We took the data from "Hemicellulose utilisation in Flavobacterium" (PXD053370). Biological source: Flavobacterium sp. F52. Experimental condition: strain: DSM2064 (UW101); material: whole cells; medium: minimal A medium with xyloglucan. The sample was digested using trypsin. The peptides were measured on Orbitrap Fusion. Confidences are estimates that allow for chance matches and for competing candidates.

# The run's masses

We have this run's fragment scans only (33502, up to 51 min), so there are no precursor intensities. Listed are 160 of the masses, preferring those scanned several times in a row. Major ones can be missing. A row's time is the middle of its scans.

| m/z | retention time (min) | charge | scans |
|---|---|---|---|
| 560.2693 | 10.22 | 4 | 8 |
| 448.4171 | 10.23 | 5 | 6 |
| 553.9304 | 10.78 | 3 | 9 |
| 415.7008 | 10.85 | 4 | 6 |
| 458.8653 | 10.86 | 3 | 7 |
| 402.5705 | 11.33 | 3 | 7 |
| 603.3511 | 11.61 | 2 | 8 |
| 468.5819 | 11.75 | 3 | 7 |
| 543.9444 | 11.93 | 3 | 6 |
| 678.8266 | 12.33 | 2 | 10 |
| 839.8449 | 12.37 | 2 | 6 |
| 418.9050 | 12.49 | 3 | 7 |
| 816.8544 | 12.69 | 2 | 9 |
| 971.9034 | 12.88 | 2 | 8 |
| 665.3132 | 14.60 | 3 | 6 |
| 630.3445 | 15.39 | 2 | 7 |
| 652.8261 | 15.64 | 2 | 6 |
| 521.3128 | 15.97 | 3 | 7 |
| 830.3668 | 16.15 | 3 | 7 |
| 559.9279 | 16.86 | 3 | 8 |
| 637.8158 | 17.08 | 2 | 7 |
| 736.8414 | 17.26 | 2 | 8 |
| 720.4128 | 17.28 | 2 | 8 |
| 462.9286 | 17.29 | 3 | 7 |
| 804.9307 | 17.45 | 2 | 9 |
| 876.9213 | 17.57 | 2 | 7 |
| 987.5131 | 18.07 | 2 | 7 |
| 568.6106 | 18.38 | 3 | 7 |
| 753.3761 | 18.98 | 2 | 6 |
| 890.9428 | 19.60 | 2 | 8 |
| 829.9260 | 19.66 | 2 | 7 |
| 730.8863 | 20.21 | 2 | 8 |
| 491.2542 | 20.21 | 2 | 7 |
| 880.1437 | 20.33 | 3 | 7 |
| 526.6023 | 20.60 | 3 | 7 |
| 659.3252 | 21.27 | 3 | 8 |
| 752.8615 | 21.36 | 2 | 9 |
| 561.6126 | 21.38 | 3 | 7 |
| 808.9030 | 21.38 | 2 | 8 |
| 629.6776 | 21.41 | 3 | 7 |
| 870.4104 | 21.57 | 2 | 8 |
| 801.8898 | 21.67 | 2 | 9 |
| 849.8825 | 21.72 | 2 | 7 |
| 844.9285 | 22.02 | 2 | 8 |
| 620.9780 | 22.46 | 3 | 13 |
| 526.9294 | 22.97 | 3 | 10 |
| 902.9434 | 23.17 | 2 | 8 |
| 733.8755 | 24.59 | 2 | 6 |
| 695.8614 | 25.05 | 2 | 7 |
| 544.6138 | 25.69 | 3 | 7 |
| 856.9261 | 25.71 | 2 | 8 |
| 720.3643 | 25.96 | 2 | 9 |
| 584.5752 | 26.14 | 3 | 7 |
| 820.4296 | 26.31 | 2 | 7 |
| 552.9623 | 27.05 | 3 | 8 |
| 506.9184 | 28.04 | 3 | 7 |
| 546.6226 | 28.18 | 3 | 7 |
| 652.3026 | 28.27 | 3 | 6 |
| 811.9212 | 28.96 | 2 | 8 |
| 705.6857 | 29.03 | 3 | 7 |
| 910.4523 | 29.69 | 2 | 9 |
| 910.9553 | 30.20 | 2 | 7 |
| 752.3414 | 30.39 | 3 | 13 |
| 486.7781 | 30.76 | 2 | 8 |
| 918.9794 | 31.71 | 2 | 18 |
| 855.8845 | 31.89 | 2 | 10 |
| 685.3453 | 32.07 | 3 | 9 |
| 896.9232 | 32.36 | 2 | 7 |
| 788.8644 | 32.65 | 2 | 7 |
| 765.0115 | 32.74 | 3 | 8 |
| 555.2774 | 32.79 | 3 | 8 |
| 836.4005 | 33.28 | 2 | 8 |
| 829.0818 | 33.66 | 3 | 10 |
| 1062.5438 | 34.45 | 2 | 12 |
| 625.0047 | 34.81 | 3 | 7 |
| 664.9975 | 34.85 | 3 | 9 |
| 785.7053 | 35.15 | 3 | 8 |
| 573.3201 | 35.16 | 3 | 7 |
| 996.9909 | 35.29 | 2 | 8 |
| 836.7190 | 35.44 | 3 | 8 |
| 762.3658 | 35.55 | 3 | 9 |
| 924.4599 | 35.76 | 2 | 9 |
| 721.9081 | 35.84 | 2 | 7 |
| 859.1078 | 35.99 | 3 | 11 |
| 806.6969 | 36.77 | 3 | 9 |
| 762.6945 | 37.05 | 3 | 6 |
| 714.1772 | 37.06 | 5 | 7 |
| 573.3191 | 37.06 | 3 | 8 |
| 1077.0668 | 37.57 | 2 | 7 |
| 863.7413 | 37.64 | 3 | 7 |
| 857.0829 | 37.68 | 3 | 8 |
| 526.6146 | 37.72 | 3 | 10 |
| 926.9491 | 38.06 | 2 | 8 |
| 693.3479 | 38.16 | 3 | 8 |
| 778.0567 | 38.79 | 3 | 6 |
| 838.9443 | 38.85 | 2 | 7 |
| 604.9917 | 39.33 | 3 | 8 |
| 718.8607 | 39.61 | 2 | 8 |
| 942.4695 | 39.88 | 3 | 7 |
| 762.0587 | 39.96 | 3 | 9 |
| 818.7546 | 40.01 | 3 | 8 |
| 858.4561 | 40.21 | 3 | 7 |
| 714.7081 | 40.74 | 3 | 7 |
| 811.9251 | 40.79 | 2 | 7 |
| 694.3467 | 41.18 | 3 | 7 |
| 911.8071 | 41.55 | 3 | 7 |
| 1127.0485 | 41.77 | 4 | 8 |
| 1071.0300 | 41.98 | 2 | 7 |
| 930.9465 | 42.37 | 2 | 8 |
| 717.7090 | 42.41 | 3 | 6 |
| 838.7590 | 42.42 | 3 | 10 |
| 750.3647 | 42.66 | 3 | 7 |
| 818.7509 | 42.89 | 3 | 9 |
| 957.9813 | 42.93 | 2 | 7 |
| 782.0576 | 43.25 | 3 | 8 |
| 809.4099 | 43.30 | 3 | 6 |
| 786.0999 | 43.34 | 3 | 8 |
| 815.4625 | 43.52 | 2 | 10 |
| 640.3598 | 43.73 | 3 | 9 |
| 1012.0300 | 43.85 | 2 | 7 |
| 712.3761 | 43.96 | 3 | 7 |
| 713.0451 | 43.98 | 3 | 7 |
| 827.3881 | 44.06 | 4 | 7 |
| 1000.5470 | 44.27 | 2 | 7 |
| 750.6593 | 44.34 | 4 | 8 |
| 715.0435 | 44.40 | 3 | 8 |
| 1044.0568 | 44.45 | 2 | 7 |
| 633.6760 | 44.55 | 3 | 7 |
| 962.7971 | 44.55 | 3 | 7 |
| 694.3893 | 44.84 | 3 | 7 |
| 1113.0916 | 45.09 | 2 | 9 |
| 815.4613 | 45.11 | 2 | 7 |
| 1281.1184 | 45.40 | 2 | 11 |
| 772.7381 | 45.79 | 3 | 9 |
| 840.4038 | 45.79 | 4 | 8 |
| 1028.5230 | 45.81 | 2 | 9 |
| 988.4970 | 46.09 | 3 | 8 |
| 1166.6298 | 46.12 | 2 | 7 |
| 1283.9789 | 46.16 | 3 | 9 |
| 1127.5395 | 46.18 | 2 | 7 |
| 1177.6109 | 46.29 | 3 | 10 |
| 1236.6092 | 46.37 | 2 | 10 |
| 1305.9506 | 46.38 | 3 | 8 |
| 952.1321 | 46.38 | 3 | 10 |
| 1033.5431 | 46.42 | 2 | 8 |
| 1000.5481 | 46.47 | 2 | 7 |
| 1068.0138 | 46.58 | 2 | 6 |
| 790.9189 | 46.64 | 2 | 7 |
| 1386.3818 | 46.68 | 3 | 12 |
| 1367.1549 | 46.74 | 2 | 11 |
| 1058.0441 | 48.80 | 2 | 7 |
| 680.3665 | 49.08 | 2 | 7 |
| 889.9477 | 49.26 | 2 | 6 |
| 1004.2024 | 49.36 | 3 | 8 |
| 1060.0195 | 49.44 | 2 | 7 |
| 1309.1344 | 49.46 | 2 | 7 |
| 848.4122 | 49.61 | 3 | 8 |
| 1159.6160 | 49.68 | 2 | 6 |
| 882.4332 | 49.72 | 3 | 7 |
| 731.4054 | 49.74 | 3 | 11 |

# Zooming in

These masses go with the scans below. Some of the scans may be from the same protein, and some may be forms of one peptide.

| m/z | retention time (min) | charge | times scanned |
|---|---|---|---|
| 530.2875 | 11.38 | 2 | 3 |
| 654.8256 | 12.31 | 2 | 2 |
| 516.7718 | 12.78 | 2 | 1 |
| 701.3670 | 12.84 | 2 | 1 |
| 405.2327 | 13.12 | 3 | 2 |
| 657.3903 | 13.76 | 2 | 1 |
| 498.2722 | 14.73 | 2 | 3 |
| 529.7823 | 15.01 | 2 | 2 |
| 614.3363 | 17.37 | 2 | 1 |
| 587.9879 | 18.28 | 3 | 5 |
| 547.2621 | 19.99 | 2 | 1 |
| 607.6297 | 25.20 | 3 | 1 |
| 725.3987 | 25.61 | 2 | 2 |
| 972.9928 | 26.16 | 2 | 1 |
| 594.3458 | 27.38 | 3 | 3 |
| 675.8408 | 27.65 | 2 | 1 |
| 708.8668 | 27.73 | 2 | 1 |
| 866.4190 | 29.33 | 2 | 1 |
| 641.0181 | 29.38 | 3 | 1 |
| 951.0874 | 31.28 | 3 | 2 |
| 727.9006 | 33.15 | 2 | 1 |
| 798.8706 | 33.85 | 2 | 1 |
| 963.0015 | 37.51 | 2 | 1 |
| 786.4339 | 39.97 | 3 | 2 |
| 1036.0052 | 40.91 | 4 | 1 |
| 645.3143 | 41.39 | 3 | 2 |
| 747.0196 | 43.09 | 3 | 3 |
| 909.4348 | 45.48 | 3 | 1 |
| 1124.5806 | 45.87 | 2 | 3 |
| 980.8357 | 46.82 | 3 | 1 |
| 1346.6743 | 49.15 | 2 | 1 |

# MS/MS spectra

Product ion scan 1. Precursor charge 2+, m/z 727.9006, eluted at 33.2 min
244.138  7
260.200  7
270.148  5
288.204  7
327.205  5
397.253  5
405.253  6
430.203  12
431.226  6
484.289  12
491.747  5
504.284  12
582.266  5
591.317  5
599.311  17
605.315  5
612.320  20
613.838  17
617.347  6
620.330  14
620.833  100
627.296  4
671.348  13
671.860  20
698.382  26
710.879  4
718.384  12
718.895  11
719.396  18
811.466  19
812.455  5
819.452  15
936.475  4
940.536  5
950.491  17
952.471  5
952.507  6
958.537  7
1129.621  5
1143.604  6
Peak labels: 260.200 y2 +IK, 397.253 y3 +H, 484.289 y4 +S, 599.311 y5 +D, 698.382 y6 +V, 811.466 y7 +I, 958.537 y8 +F, 1143.604 y10 +AN, 620.833 y11^2+ +P, 940.536 y8-H2O, 612.320 y11-NH3^2+, 718.895 prec-H2O^2+, 719.396 prec-NH3^2+
Proposed peptide: ITPANFIVDSHIK (firm, 99%)

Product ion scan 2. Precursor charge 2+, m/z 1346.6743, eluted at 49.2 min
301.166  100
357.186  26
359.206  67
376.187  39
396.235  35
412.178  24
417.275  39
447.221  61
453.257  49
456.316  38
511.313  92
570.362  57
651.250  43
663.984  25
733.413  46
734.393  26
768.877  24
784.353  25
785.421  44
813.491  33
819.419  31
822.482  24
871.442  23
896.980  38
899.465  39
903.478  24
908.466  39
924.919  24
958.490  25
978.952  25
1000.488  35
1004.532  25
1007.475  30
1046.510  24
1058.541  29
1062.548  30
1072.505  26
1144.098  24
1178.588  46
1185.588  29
Peak labels: -
Proposed peptide: no reliable match

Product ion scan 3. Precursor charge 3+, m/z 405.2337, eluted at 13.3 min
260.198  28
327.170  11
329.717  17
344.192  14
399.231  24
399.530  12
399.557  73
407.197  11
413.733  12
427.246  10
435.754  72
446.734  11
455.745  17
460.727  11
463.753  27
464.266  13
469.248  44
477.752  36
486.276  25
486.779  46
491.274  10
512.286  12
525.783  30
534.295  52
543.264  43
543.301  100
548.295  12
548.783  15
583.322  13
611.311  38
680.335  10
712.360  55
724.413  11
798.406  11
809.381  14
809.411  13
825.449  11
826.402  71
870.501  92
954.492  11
Peak labels: 260.198 y2 +IK, 329.717 y5^2+ +RLE, 870.501 y7 +PD, 435.754 y7^2+, 486.276 y8^2+ +T, 543.301 y9^2+ +N, 344.192 b3 +KNT, 712.360 b6 +PDR, 825.449 b7 +L, 954.492 b8 +E, 477.752 b8^2+, 534.295 b9^2+ +I, 427.246 y7-NH3^2+, 327.170 b3-NH3, 469.248 b8-NH3^2+, 525.783 b9-NH3^2+, 399.231 prec-H2O^3+, 399.557 prec-NH3^3+, 611.311 int(PDRLE)
Proposed peptide: KNTPDRLEIK (firm, 99%)

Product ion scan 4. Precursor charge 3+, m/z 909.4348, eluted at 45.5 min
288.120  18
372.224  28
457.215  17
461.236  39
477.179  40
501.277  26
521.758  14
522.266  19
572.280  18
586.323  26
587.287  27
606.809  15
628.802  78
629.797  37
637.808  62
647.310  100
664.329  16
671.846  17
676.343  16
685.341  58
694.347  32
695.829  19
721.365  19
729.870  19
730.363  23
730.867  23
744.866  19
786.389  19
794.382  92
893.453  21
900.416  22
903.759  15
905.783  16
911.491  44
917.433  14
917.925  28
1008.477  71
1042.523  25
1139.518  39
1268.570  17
Peak labels: 461.236 y4, 647.310 y5 +W, 794.382 y6 +F, 893.453 y7 +V, 1008.477 y8 +D, 1139.518 y9 +M, 1268.570 y10 +E, 900.416 y15^2+, 288.120 b3 +ASE, 586.323 b6 +LGK, 1042.523 b10, 521.758 b10^2+, 587.287 b11^2+ +M, 637.808 b12^2+ +T, 694.347 b13^2+ +L, 729.870 b14^2+ +A, 917.433 b17^2+ +EMD, 628.802 b12-H2O^2+, 685.341 b13-H2O^2+, 721.365 b14-NH3^2+, 903.759 prec-NH3^3+, 457.215 int(PLMD)
Proposed peptide: ASELGKPLMDMTLAEMDVFWNEAK (firm, 99%)

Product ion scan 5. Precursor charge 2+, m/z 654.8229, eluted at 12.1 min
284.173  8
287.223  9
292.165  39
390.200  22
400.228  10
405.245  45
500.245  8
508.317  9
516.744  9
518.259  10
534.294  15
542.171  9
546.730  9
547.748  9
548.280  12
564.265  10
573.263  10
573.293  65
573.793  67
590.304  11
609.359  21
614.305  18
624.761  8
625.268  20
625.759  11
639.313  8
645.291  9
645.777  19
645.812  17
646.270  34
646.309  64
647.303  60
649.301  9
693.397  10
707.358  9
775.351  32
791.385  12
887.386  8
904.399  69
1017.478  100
Peak labels: 390.200 y4, 518.259 y5 +Q, 647.303 y6 +E, 775.351 y7 +Q, 904.399 y8 +E, 1017.478 y9 +I, 573.293 y10^2+ +K, 292.165 b2 +YK, 405.245 b3 +I, 534.294 b4 +E, 791.385 b6 +QE, 500.245 y5-H2O, 887.386 y8-NH3, 573.263 b10-NH3^2+, 645.812 prec-H2O^2+, 646.309 prec-NH3^2+, 573.793 y10^2+ isotope
Proposed peptide: YKIEQEQGDAK (firm, 99%)

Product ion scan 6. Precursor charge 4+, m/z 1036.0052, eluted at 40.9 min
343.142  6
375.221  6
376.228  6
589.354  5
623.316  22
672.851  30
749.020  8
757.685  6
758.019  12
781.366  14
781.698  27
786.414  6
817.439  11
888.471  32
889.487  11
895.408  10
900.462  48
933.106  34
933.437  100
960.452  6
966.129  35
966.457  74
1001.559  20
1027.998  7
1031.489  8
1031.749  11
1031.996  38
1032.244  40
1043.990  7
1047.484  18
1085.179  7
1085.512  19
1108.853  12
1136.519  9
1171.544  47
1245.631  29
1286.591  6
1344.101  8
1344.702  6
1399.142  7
Peak labels: -
Proposed peptide: unidentified

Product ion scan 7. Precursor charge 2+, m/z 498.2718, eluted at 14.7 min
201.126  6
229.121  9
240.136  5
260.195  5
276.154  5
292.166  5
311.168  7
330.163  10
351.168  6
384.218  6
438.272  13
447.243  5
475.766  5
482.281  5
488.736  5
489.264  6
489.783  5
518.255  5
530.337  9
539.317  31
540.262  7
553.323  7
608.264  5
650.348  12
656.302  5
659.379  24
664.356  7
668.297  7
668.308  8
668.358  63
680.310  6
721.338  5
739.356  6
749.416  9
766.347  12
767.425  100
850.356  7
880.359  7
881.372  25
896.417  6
Peak labels: 438.272 y3 +YKK, 539.317 y4 +T, 668.358 y5 +E, 767.425 y6 +V, 384.218 y6^2+, 229.121 b2 +DI, 721.338 b6, 650.348 y5-H2O, 749.416 y6-H2O, 540.262 b5-H2O, 201.126 a2, 489.264 prec-H2O^2+, 292.166 int(YK), 330.163 int(VET)
Proposed peptide: DIVETYKK (firm, 99%)

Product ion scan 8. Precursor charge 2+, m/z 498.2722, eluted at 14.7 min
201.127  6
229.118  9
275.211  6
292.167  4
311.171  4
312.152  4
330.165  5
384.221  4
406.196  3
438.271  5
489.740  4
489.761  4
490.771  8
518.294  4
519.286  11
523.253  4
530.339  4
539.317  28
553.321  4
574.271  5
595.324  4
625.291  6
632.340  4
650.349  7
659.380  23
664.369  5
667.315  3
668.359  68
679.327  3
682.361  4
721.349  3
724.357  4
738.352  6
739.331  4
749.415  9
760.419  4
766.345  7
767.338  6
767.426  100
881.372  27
The same precursor as scan 7 and at about the same time. Shared peaks include that scan's b2, b6, y3, y4, y5, y6 and y6^2+.
Peak labels: 275.211 y2 +KK, 438.271 y3 +Y, 539.317 y4 +T, 668.359 y5 +E, 767.426 y6 +V, 384.221 y6^2+, 229.118 b2 +DI, 721.349 b6, 650.349 y5-H2O, 749.415 y6-H2O, 201.127 a2, 489.761 prec-NH3^2+, 292.167 int(YK), 330.165 int(VET)
Proposed peptide: DIVETYKK (firm, 99%)

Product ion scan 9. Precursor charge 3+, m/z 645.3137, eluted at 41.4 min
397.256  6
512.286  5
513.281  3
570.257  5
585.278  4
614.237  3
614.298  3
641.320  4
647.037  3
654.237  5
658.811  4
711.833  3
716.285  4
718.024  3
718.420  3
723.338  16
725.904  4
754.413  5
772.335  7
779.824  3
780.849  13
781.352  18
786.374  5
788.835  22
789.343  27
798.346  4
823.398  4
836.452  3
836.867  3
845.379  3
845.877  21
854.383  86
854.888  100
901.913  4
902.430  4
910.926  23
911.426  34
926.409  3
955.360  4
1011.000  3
Peak labels: 397.256 y3 +HKL, 512.286 y4 +D, 641.320 y5 +E, 754.413 y6 +L, 585.278 y9^2+ +DHY, 658.811 y10^2+ +F, 723.338 y11^2+ +E, 780.849 y12^2+ +D, 854.383 y13^2+ +F, 910.926 y14^2+ +I, 711.833 b11^2+, 901.913 b14^2+ +DHK, 772.335 y12-NH3^2+, 845.379 y13-H2O^2+, 845.877 y13-NH3^2+, 902.430 y14-NH3^2+, 781.352 y12^2+ isotope, 854.888 y13^2+ isotope, 911.426 y14^2+ isotope
Proposed peptide: IIFDEFDHYLEDHKL (firm, 99%)

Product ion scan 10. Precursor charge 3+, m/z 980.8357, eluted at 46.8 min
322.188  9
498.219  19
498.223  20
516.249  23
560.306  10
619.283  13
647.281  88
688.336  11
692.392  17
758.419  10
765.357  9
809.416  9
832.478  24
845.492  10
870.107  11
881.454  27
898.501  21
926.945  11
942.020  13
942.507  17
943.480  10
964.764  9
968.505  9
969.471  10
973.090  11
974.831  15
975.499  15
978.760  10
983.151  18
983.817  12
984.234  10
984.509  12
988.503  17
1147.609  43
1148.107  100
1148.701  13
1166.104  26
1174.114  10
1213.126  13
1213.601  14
Peak labels: 322.188 y2 +FR, 832.478 y15^2+, 1147.609 y21^2+, 1213.126 y22^2+ +M, 516.249 b4, 647.281 b5 +M, 974.831 prec-H2O^3+, 1148.107 y21^2+ isotope
Proposed peptide: LWSEMPDSLSMPIAPTLSLLEGLHFR (tentative, 60%)

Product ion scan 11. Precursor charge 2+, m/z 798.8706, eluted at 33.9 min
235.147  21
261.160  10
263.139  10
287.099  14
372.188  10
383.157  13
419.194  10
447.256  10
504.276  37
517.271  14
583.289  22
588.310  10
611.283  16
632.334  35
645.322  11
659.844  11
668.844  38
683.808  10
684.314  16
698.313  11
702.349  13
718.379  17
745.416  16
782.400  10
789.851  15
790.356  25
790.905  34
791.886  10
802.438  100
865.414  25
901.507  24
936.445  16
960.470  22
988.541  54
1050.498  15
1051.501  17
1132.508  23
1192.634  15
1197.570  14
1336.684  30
Peak labels: 517.271 y4, 588.310 y5 +A, 702.349 y6 +N, 865.414 y7 +Y, 936.445 y8 +A, 1050.498 y9 +N, 1197.570 y10 +F, 287.099 b3 +NN(+0.98)G, 383.157 b4-NH3, 790.356 prec-NH3^2+, 1051.501 y9 isotope
Proposed peptide: NN(+0.98)GIFNAYNAVENR (good, 95%)

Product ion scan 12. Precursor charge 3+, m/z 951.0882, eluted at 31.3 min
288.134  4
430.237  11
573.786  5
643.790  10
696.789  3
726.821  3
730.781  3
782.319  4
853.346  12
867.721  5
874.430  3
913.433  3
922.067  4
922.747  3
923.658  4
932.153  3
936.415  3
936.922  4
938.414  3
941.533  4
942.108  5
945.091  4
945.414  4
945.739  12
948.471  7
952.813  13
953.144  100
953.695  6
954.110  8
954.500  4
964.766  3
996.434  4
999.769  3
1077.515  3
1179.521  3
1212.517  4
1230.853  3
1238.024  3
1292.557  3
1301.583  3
Peak labels: 573.786 y10^2+, 1179.521 y21^2+, 867.721 y23^3+ +KD, 643.790 b11^2+, 853.346 b15^2+, 1292.557 y23-NH3^2+, 945.091 prec-H2O^3+, 945.414 prec-NH3^3+
Proposed peptide: SYKDEPAAHWTC(+57.02)DGSPEFTLEPADK (tentative, 60%)

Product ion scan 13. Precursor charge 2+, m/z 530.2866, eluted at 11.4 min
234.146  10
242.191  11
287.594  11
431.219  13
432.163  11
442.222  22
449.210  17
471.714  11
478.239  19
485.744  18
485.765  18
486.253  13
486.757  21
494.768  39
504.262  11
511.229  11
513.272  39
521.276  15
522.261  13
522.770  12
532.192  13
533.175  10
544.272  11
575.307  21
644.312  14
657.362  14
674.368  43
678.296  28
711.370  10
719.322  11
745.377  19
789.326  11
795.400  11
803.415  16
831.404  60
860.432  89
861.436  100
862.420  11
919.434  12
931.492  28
Peak labels: 575.307 y5, 674.368 y6 +V, 803.415 y7 +E, 860.432 y8 +G, 494.768 y9^2+ +K, 485.765 y9-H2O^2+, 486.253 y9-NH3^2+, 521.276 prec-H2O^2+
Proposed peptide: AKGEVIDEAK (firm, 99%)

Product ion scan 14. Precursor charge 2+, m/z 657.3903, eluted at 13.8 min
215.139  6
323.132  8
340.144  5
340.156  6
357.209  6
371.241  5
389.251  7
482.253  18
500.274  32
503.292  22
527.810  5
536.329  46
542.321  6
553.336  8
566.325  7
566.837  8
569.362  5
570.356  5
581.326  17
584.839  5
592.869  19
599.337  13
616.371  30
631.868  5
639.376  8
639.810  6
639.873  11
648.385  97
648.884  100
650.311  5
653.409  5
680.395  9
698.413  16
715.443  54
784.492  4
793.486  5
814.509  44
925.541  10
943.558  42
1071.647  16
Peak labels: 389.251 y3 +NKK, 503.292 y4 +N, 616.371 y5 +I, 715.443 y6 +V, 814.509 y7 +V, 943.558 y8 +E, 1071.647 y9 +K, 536.329 y9^2+, 592.869 y10^2+ +L, 500.274 b4, 599.337 b5 +V, 698.413 b6 +V, 925.541 b8 +IN, 371.241 y3-H2O, 527.810 y9-NH3^2+, 482.253 b4-H2O, 581.326 b5-H2O, 680.395 b6-H2O, 793.486 b7-H2O, 215.139 a2, 648.385 prec-H2O^2+, 648.884 prec-NH3^2+
Proposed peptide: ELKEVVINNKK (firm, 99%)

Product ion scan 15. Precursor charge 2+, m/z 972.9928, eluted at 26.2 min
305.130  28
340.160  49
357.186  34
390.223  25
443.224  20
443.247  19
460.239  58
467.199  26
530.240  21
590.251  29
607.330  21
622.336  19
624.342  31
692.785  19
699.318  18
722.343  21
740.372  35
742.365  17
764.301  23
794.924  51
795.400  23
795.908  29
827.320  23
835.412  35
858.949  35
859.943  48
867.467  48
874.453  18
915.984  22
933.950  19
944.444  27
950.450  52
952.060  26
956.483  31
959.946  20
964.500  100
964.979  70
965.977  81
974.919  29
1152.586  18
Peak labels: 950.450 y8, 858.949 y15^2+, 915.984 y16^2+ +N, 357.186 b3 +NNK, 624.342 b6 +PAV, 867.467 b8 +DK, 443.224 y4-NH3, 340.160 b3-NH3, 607.330 b6-NH3, 722.343 b7-NH3
Proposed peptide: NNKPAVDKQDFLDAVDR (good, 90%)

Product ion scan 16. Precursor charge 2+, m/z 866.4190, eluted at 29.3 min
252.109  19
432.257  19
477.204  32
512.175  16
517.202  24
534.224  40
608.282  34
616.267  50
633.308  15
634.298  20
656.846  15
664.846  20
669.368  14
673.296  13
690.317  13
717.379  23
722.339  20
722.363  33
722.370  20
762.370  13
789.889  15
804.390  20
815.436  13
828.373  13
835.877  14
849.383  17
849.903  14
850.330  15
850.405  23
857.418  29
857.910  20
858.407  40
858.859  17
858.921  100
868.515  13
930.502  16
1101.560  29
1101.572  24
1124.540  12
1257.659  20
Peak labels: 1124.540 y10, 252.109 b2 +HN, 608.282 b5 +LQD, 673.296 b12^2+, 477.204 b8-H2O^2+, 857.418 prec-H2O^2+, 857.910 prec-NH3^2+, 858.407 prec-NH3^2+ isotope
Proposed peptide: HNLQDSFEASSEVLR (tentative, 60%)

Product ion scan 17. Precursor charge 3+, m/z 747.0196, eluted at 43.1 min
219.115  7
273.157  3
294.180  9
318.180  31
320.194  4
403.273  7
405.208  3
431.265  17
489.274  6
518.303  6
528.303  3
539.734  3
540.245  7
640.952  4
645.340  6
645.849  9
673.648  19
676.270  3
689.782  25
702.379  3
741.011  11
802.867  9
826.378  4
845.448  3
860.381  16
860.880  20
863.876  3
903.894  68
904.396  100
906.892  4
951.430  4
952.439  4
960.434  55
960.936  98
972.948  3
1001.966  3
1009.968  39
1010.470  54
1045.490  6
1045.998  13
Peak labels: -
Proposed peptide: no reliable match

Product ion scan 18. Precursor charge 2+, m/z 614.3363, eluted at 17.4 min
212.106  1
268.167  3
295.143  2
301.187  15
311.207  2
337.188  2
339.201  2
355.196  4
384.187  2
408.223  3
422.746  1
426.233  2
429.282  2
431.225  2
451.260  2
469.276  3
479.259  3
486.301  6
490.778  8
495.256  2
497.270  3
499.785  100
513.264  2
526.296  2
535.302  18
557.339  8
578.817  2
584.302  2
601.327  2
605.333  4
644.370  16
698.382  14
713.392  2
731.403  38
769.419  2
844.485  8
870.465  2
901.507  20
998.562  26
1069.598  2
Peak labels: 644.370 y5, 513.264 b5, 584.302 b6 +A, 698.382 y6-NH3, 495.256 b5-H2O, 605.333 prec-H2O^2+
Proposed peptide: TPVNTAQDLLR (speculative, 35%)

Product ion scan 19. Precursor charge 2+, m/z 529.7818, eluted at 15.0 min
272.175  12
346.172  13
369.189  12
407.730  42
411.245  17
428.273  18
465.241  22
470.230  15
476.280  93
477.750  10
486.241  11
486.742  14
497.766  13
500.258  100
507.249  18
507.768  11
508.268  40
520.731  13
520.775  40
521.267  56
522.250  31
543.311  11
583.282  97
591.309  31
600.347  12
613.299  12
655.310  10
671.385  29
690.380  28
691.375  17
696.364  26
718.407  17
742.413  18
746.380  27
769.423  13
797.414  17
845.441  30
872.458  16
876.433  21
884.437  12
Peak labels: 476.280 y4, 591.309 y5 +D, 690.380 y6 +V, 876.433 y8 +GE, 369.189 b3 +(+26.02)-RGE, 583.282 b5 +VD, 696.364 b6 +I, 797.414 b7 +T, 884.437 b8 +S, 346.172 y3-NH3, 769.423 a7, 520.775 prec-H2O^2+, 521.267 prec-NH3^2+
Proposed peptide: (+26.02)-RGEVDITSR (fair, 75%)

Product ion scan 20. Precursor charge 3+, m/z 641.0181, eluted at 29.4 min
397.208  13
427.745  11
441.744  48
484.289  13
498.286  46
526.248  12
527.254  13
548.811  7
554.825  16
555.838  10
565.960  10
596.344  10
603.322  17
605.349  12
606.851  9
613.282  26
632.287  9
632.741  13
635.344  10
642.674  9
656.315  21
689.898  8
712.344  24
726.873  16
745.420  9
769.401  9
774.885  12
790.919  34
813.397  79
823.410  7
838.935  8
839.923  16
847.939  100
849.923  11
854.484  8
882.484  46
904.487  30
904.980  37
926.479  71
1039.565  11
Peak labels: 397.208 y3 +YSK, 526.248 y4 +E, 613.282 y5 +S, 712.344 y6 +V, 813.397 y7 +T, 926.479 y8 +I, 1039.565 y9 +I, 726.873 y12^2+ +FEH, 790.919 y13^2+ +K, 847.939 y14^2+ +N, 904.487 y15^2+ +I, 603.322 y15^3+, 745.420 b6, 882.484 b7 +H, 441.744 b7^2+, 498.286 b8^2+ +I, 554.825 b9^2+ +I, 605.349 b10^2+ +T, 838.935 y14-H2O^2+, 596.344 b10-H2O^2+, 689.898 b12-NH3^2+, 854.484 a7, 635.344 prec-NH3^3+, 904.980 y15^2+ isotope
Proposed peptide: IINKFEHIITVSEYSK (firm, 99%)

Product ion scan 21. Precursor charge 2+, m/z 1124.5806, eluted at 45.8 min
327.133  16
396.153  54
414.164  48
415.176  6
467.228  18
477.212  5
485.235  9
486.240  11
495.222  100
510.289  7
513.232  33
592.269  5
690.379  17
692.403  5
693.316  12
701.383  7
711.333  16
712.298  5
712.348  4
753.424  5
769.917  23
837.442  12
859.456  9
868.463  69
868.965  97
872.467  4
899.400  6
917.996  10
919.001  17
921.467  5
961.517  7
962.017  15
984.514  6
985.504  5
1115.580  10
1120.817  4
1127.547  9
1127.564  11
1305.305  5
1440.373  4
Peak labels: 690.379 y6, 837.442 y7 +F, 984.514 y8 +F, 868.463 y15^2+, 917.996 y16^2+ +V, 961.517 y17^2+ +S, 327.133 b2 +YY, 414.164 b3 +S, 513.232 b4 +V, 711.333 b6 +PT, 921.467 b8 +PL, 859.456 y15-H2O^2+, 396.153 b3-H2O, 495.222 b4-H2O, 592.269 b5-H2O, 693.316 b6-H2O, 485.235 a4, 1115.580 prec-H2O^2+, 510.289 int(PTPLT), 701.383 int(PLTELF), 868.965 y15^2+ isotope, 962.017 y17^2+ isotope
Proposed peptide: YYSVPTPLTELFFNTTINK (good, 90%)

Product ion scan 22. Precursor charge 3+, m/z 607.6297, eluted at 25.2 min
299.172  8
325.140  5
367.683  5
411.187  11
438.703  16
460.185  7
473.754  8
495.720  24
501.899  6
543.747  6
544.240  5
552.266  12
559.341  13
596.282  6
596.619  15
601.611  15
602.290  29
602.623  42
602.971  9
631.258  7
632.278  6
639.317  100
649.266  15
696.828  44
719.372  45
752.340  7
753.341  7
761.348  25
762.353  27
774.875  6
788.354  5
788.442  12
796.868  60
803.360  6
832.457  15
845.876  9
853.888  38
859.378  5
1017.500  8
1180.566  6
Peak labels: -
Proposed peptide: unknown

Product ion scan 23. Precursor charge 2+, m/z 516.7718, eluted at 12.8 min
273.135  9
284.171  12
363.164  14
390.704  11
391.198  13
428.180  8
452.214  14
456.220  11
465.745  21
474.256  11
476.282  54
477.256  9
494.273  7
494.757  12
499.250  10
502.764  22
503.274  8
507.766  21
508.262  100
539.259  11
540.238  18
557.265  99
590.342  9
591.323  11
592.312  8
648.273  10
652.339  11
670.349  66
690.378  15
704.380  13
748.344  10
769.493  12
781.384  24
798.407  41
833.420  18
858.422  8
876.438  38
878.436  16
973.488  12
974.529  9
Peak labels: 476.282 y4, 690.378 y6 +VD, 876.438 y8 +GE, 557.265 b5, 670.349 b6 +I, 858.422 b8 +TS, 539.259 b5-H2O, 540.238 b5-NH3, 652.339 b6-H2O, 507.766 prec-H2O^2+, 508.262 prec-NH3^2+
Proposed peptide: RGEVDITSR (firm, 99%)

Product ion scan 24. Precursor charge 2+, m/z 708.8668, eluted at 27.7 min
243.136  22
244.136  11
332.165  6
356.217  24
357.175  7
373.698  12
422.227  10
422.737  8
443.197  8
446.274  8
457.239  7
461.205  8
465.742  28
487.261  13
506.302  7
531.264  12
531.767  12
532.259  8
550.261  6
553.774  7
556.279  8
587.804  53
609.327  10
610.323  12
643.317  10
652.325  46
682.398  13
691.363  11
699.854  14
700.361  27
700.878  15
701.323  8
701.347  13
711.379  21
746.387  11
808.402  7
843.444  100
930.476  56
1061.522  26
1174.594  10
Peak labels: 446.274 y4, 609.327 y5 +Y, 746.387 y6 +H, 373.698 y6^2+, 843.444 y7 +P, 422.227 y7^2+, 930.476 y8 +S, 465.742 y8^2+, 1061.522 y9 +M, 531.264 y9^2+, 1174.594 y10 +I, 587.804 y10^2+, 652.325 y11^2+ +E, 243.136 b2 +IE, 356.217 b3 +I, 487.261 b4 +M, 808.402 b7 +SPH, 457.239 y8-NH3^2+, 643.317 y11-H2O^2+, 556.279 b5-H2O, 699.854 prec-H2O^2+, 700.361 prec-NH3^2+, 332.165 int(IMS), 461.205 int(EIMS), 531.767 y9^2+ isotope
Proposed peptide: IEIMSPHYSALR (firm, 99%)

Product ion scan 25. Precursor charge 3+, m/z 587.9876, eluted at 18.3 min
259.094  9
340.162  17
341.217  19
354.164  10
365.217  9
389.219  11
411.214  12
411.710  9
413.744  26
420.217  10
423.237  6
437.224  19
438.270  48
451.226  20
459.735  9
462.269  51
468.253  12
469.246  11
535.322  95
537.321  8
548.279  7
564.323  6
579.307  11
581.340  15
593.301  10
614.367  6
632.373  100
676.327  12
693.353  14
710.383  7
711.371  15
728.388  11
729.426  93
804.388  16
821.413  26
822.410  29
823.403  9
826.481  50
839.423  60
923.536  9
Peak labels: 341.217 y3 +PPK, 438.270 y4 +P, 535.322 y5 +P, 632.373 y6 +P, 729.426 y7 +P, 365.217 y7^2+, 826.481 y8 +P, 413.744 y8^2+, 923.536 y9 +P, 462.269 y9^2+, 259.094 b2 +EE, 711.371 b6, 839.423 b7 +Q, 420.217 b7^2+, 354.164 b3-H2O, 579.307 b5-H2O, 693.353 b6-H2O, 821.413 b7-H2O, 411.214 b7-H2O^2+, 459.735 b8-H2O^2+, 340.162 int(PNQ), 389.219 int(PPPP), 468.253 int(KPNQ)
Proposed peptide: EEIKPNQPPPPPPPPK (firm, 99%)

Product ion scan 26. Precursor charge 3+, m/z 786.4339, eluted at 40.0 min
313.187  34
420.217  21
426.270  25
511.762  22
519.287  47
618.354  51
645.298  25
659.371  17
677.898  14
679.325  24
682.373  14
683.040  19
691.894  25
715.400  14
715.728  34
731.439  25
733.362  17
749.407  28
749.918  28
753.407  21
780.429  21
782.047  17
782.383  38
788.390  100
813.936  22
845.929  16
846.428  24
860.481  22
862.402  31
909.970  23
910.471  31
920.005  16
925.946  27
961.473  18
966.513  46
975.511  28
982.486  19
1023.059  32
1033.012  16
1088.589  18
Peak labels: 420.217 y4, 519.287 y5 +V, 618.354 y6 +V, 731.439 y7 +I, 860.481 y8 +E, 975.511 y9 +D, 1088.589 y10 +L, 659.371 y12^2+ +TK, 845.929 y15^2+ +DEE, 909.970 y16^2+ +K, 966.513 y17^2+ +L, 1023.059 y18^2+ +I, 682.373 y18^3+, 715.400 y19^3+ +V, 753.407 y20^3+ +N, 313.187 b3 +VNV, 426.270 b4 +I, 691.894 b12^2+, 749.407 b13^2+ +D, 813.936 b14^2+ +E, 920.005 b16^2+ +IV, 780.429 prec-H2O^3+, 846.428 y15^2+ isotope, 910.471 y16^2+ isotope
Proposed peptide: VNVILKDEETKLDEIVVSASR (firm, 99%)

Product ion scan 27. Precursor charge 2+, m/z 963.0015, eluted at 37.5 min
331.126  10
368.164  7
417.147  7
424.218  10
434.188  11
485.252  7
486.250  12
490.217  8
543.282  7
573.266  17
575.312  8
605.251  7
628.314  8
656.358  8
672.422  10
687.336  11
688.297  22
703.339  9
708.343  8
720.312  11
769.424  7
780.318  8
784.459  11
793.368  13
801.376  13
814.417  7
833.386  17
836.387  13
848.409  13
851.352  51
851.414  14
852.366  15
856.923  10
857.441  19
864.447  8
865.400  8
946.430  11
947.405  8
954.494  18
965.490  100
Peak labels: 485.252 y3 +FYR, 856.923 y14^2+, 543.282 b5, 656.358 b6 +I, 784.459 b7 +K, 848.409 y14-NH3^2+, 954.494 prec-NH3^2+
Proposed peptide: VLSENIKDEELAVFYR (good, 90%)

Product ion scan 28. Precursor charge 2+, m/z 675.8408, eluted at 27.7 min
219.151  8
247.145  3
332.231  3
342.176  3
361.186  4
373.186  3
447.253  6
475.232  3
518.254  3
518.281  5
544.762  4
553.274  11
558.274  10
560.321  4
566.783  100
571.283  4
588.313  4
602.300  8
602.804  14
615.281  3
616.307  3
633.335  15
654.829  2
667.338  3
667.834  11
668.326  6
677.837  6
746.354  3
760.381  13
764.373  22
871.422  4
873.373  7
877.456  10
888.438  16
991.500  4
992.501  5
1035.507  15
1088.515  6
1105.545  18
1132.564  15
Peak labels: 518.281 y4, 760.381 y6 +NQ, 888.438 y7 +Q, 1035.507 y8 +F, 518.254 y8^2+, 1132.564 y9 +P, 566.783 y9^2+, 602.300 y10^2+ +A, 558.274 y9-NH3^2+, 373.186 int(PFQ)
Proposed peptide: FAPFQNQEEIK (good, 90%)
Another precursor seems to contribute: FVNNLMWDGKK (2+, m/z 676.34): 247.145 b2, 332.231 y3, 361.186 b3, 447.253 y4, 475.232 b4, 588.313 b5, 633.335 y5, 764.373 y6, 877.456 y7, 991.500 y8, 1105.545 y9

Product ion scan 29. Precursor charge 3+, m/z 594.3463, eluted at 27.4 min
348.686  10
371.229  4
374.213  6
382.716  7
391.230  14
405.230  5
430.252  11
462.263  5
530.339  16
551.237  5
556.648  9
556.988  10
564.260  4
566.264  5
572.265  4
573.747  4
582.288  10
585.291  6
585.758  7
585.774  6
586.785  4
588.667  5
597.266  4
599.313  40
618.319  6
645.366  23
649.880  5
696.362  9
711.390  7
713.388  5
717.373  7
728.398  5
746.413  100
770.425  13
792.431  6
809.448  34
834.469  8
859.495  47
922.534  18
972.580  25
Peak labels: 530.339 y4, 645.366 y5 +D, 746.413 y6 +T, 859.495 y7 +I, 430.252 y7^2+, 972.580 y8 +L, 770.425 y13^2+, 834.469 y14^2+ +K, 556.648 y14^3+, 371.229 b3 +LKE, 599.313 b5 +NN, 696.362 b6 +P, 348.686 b6^2+, 809.448 b7 +L, 405.230 b7^2+, 922.534 b8 +L, 728.398 y6-H2O, 582.288 b5-NH3, 588.667 prec-NH3^3+
Proposed peptide: LKENNPLLITDLNRK (firm, 99%)

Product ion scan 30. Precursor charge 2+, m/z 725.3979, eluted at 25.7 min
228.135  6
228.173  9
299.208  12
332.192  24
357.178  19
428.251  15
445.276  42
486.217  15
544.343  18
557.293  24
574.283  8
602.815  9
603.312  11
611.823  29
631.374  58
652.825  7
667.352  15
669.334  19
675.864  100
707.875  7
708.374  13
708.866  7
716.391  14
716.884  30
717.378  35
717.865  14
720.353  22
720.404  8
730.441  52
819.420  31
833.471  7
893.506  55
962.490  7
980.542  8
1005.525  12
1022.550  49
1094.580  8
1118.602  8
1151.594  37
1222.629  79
Peak labels: 332.192 y3 +GQK, 445.276 y4 +L, 544.343 y5 +V, 631.374 y6 +S, 730.441 y7 +V, 893.506 y8 +Y, 1022.550 y9 +E, 1151.594 y10 +E, 1222.629 y11 +A, 611.823 y11^2+, 675.864 y12^2+ +K, 228.173 b2 +VK, 299.208 b3 +A, 428.251 b4 +E, 557.293 b5 +E, 720.353 b6 +Y, 819.420 b7 +V, 1005.525 b9 +SV, 1118.602 b10 +L, 602.815 y11-H2O^2+, 603.312 y11-NH3^2+, 667.352 y12-NH3^2+, 716.391 prec-H2O^2+, 716.884 prec-NH3^2+
Proposed peptide: VKAEEYVSVLGQK (firm, 99%)

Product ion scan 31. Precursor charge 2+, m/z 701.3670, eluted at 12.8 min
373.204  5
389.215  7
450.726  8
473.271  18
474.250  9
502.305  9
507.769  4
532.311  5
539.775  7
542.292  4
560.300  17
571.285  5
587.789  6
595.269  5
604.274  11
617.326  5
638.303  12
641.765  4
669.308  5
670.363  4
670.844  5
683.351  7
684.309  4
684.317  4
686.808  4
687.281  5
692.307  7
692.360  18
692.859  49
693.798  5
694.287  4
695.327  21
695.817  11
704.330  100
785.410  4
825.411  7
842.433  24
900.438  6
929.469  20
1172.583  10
Peak labels: 389.215 y3 +QNK, 502.305 y4 +I, 617.326 y5 +D, 842.433 y7 +PQ, 929.469 y8 +S, 1172.583 y11 +SGV, 473.271 b5, 560.300 b6 +S, 785.410 b8 +PQ, 900.438 b9 +D, 450.726 b9^2+, 571.285 b11^2+ +IQ, 825.411 y7-NH3, 542.292 b6-H2O, 532.311 a6, 692.360 prec-H2O^2+, 692.859 prec-NH3^2+
Proposed peptide: KTSGVSPQDIQNK (firm, 99%)

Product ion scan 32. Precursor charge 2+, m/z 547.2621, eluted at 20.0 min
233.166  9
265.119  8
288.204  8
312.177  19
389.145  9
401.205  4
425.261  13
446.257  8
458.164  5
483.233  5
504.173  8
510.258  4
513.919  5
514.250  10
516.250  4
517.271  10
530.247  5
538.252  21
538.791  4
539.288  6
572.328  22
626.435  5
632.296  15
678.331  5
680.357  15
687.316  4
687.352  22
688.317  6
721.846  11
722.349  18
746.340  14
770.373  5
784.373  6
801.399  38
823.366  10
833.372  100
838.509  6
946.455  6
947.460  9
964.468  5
Peak labels: 288.204 y2 +LR, 517.271 y4 +ND, 632.296 y5 +D, 746.340 y6 +N, 833.372 y7 +S, 946.455 y8 +L, 233.166 a2
Proposed peptide: FLSNDNDLR (good, 90%)

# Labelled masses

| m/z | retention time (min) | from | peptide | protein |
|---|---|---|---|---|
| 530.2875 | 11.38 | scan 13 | AKGEVIDEAK | - |
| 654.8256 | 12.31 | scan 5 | YKIEQEQGDAK | - |
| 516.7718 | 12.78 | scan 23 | RGEVDITSR | kup |
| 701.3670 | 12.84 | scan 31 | KTSGVSPQDIQNK | - |
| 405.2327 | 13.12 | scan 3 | KNTPDRLEIK | rpmG |
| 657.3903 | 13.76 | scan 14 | ELKEVVINNKK | - |
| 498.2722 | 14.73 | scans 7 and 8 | DIVETYKK | - |
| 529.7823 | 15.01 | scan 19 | (+26.02)-RGEVDITSR (uncertain) | kup, if the peptide is right |
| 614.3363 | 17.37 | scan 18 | TPVNTAQDLLR (only a guess) | - |
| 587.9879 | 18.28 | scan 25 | EEIKPNQPPPPPPPPK | - |
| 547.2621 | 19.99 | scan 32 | FLSNDNDLR | kup |
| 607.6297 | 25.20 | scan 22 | not assigned | - |
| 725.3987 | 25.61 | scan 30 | VKAEEYVSVLGQK | DUF541 domain-containing protein (A0ABY0M824) |
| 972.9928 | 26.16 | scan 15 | NNKPAVDKQDFLDAVDR | - |
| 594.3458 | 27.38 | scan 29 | LKENNPLLITDLNRK | - |
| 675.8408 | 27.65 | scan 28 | FAPFQNQEEIK | Ribose-phosphate pyrophosphokinase (A0A444W0T2) |
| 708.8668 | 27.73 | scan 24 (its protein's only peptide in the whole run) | IEIMSPHYSALR | Mechanosensitive ion channel (A0ABY0LII9) (rests on one peptide) |
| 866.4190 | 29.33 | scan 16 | HNLQDSFEASSEVLR (uncertain) | - |
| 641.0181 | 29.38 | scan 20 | IINKFEHIITVSEYSK | - |
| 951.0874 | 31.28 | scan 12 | SYKDEPAAHWTC(+57.02)DGSPEFTLEPADK (uncertain) | - |
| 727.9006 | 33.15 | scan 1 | ITPANFIVDSHIK | - |
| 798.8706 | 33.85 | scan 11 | NN(+0.98)GIFNAYNAVENR | - |
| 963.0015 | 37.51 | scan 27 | VLSENIKDEELAVFYR | - |
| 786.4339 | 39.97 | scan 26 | VNVILKDEETKLDEIVVSASR | - |
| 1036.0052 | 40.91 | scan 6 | not assigned | - |
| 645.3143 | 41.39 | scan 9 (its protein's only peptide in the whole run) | IIFDEFDHYLEDHKL | Isopentenyl-diphosphate delta-isomerase (A0A444VT03) (rests on one peptide) |
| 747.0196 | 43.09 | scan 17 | not assigned | - |
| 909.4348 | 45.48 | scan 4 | ASELGKPLMDMTLAEMDVFWNEAK | - |
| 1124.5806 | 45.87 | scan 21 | YYSVPTPLTELFFNTTINK | - |
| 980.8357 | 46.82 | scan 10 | LWSEMPDSLSMPIAPTLSLLEGLHFR (uncertain) | - |
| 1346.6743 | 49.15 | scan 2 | not assigned | - |

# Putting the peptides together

- Scans 23 and 32: 2 peptides of Probable potassium transport system protein Kup (kup, A0A444W5D2, Flavobacterium anhuiense). These scans cover residues 567-575 and 596-604 of its 657 residues. Scan 19 may belong here too.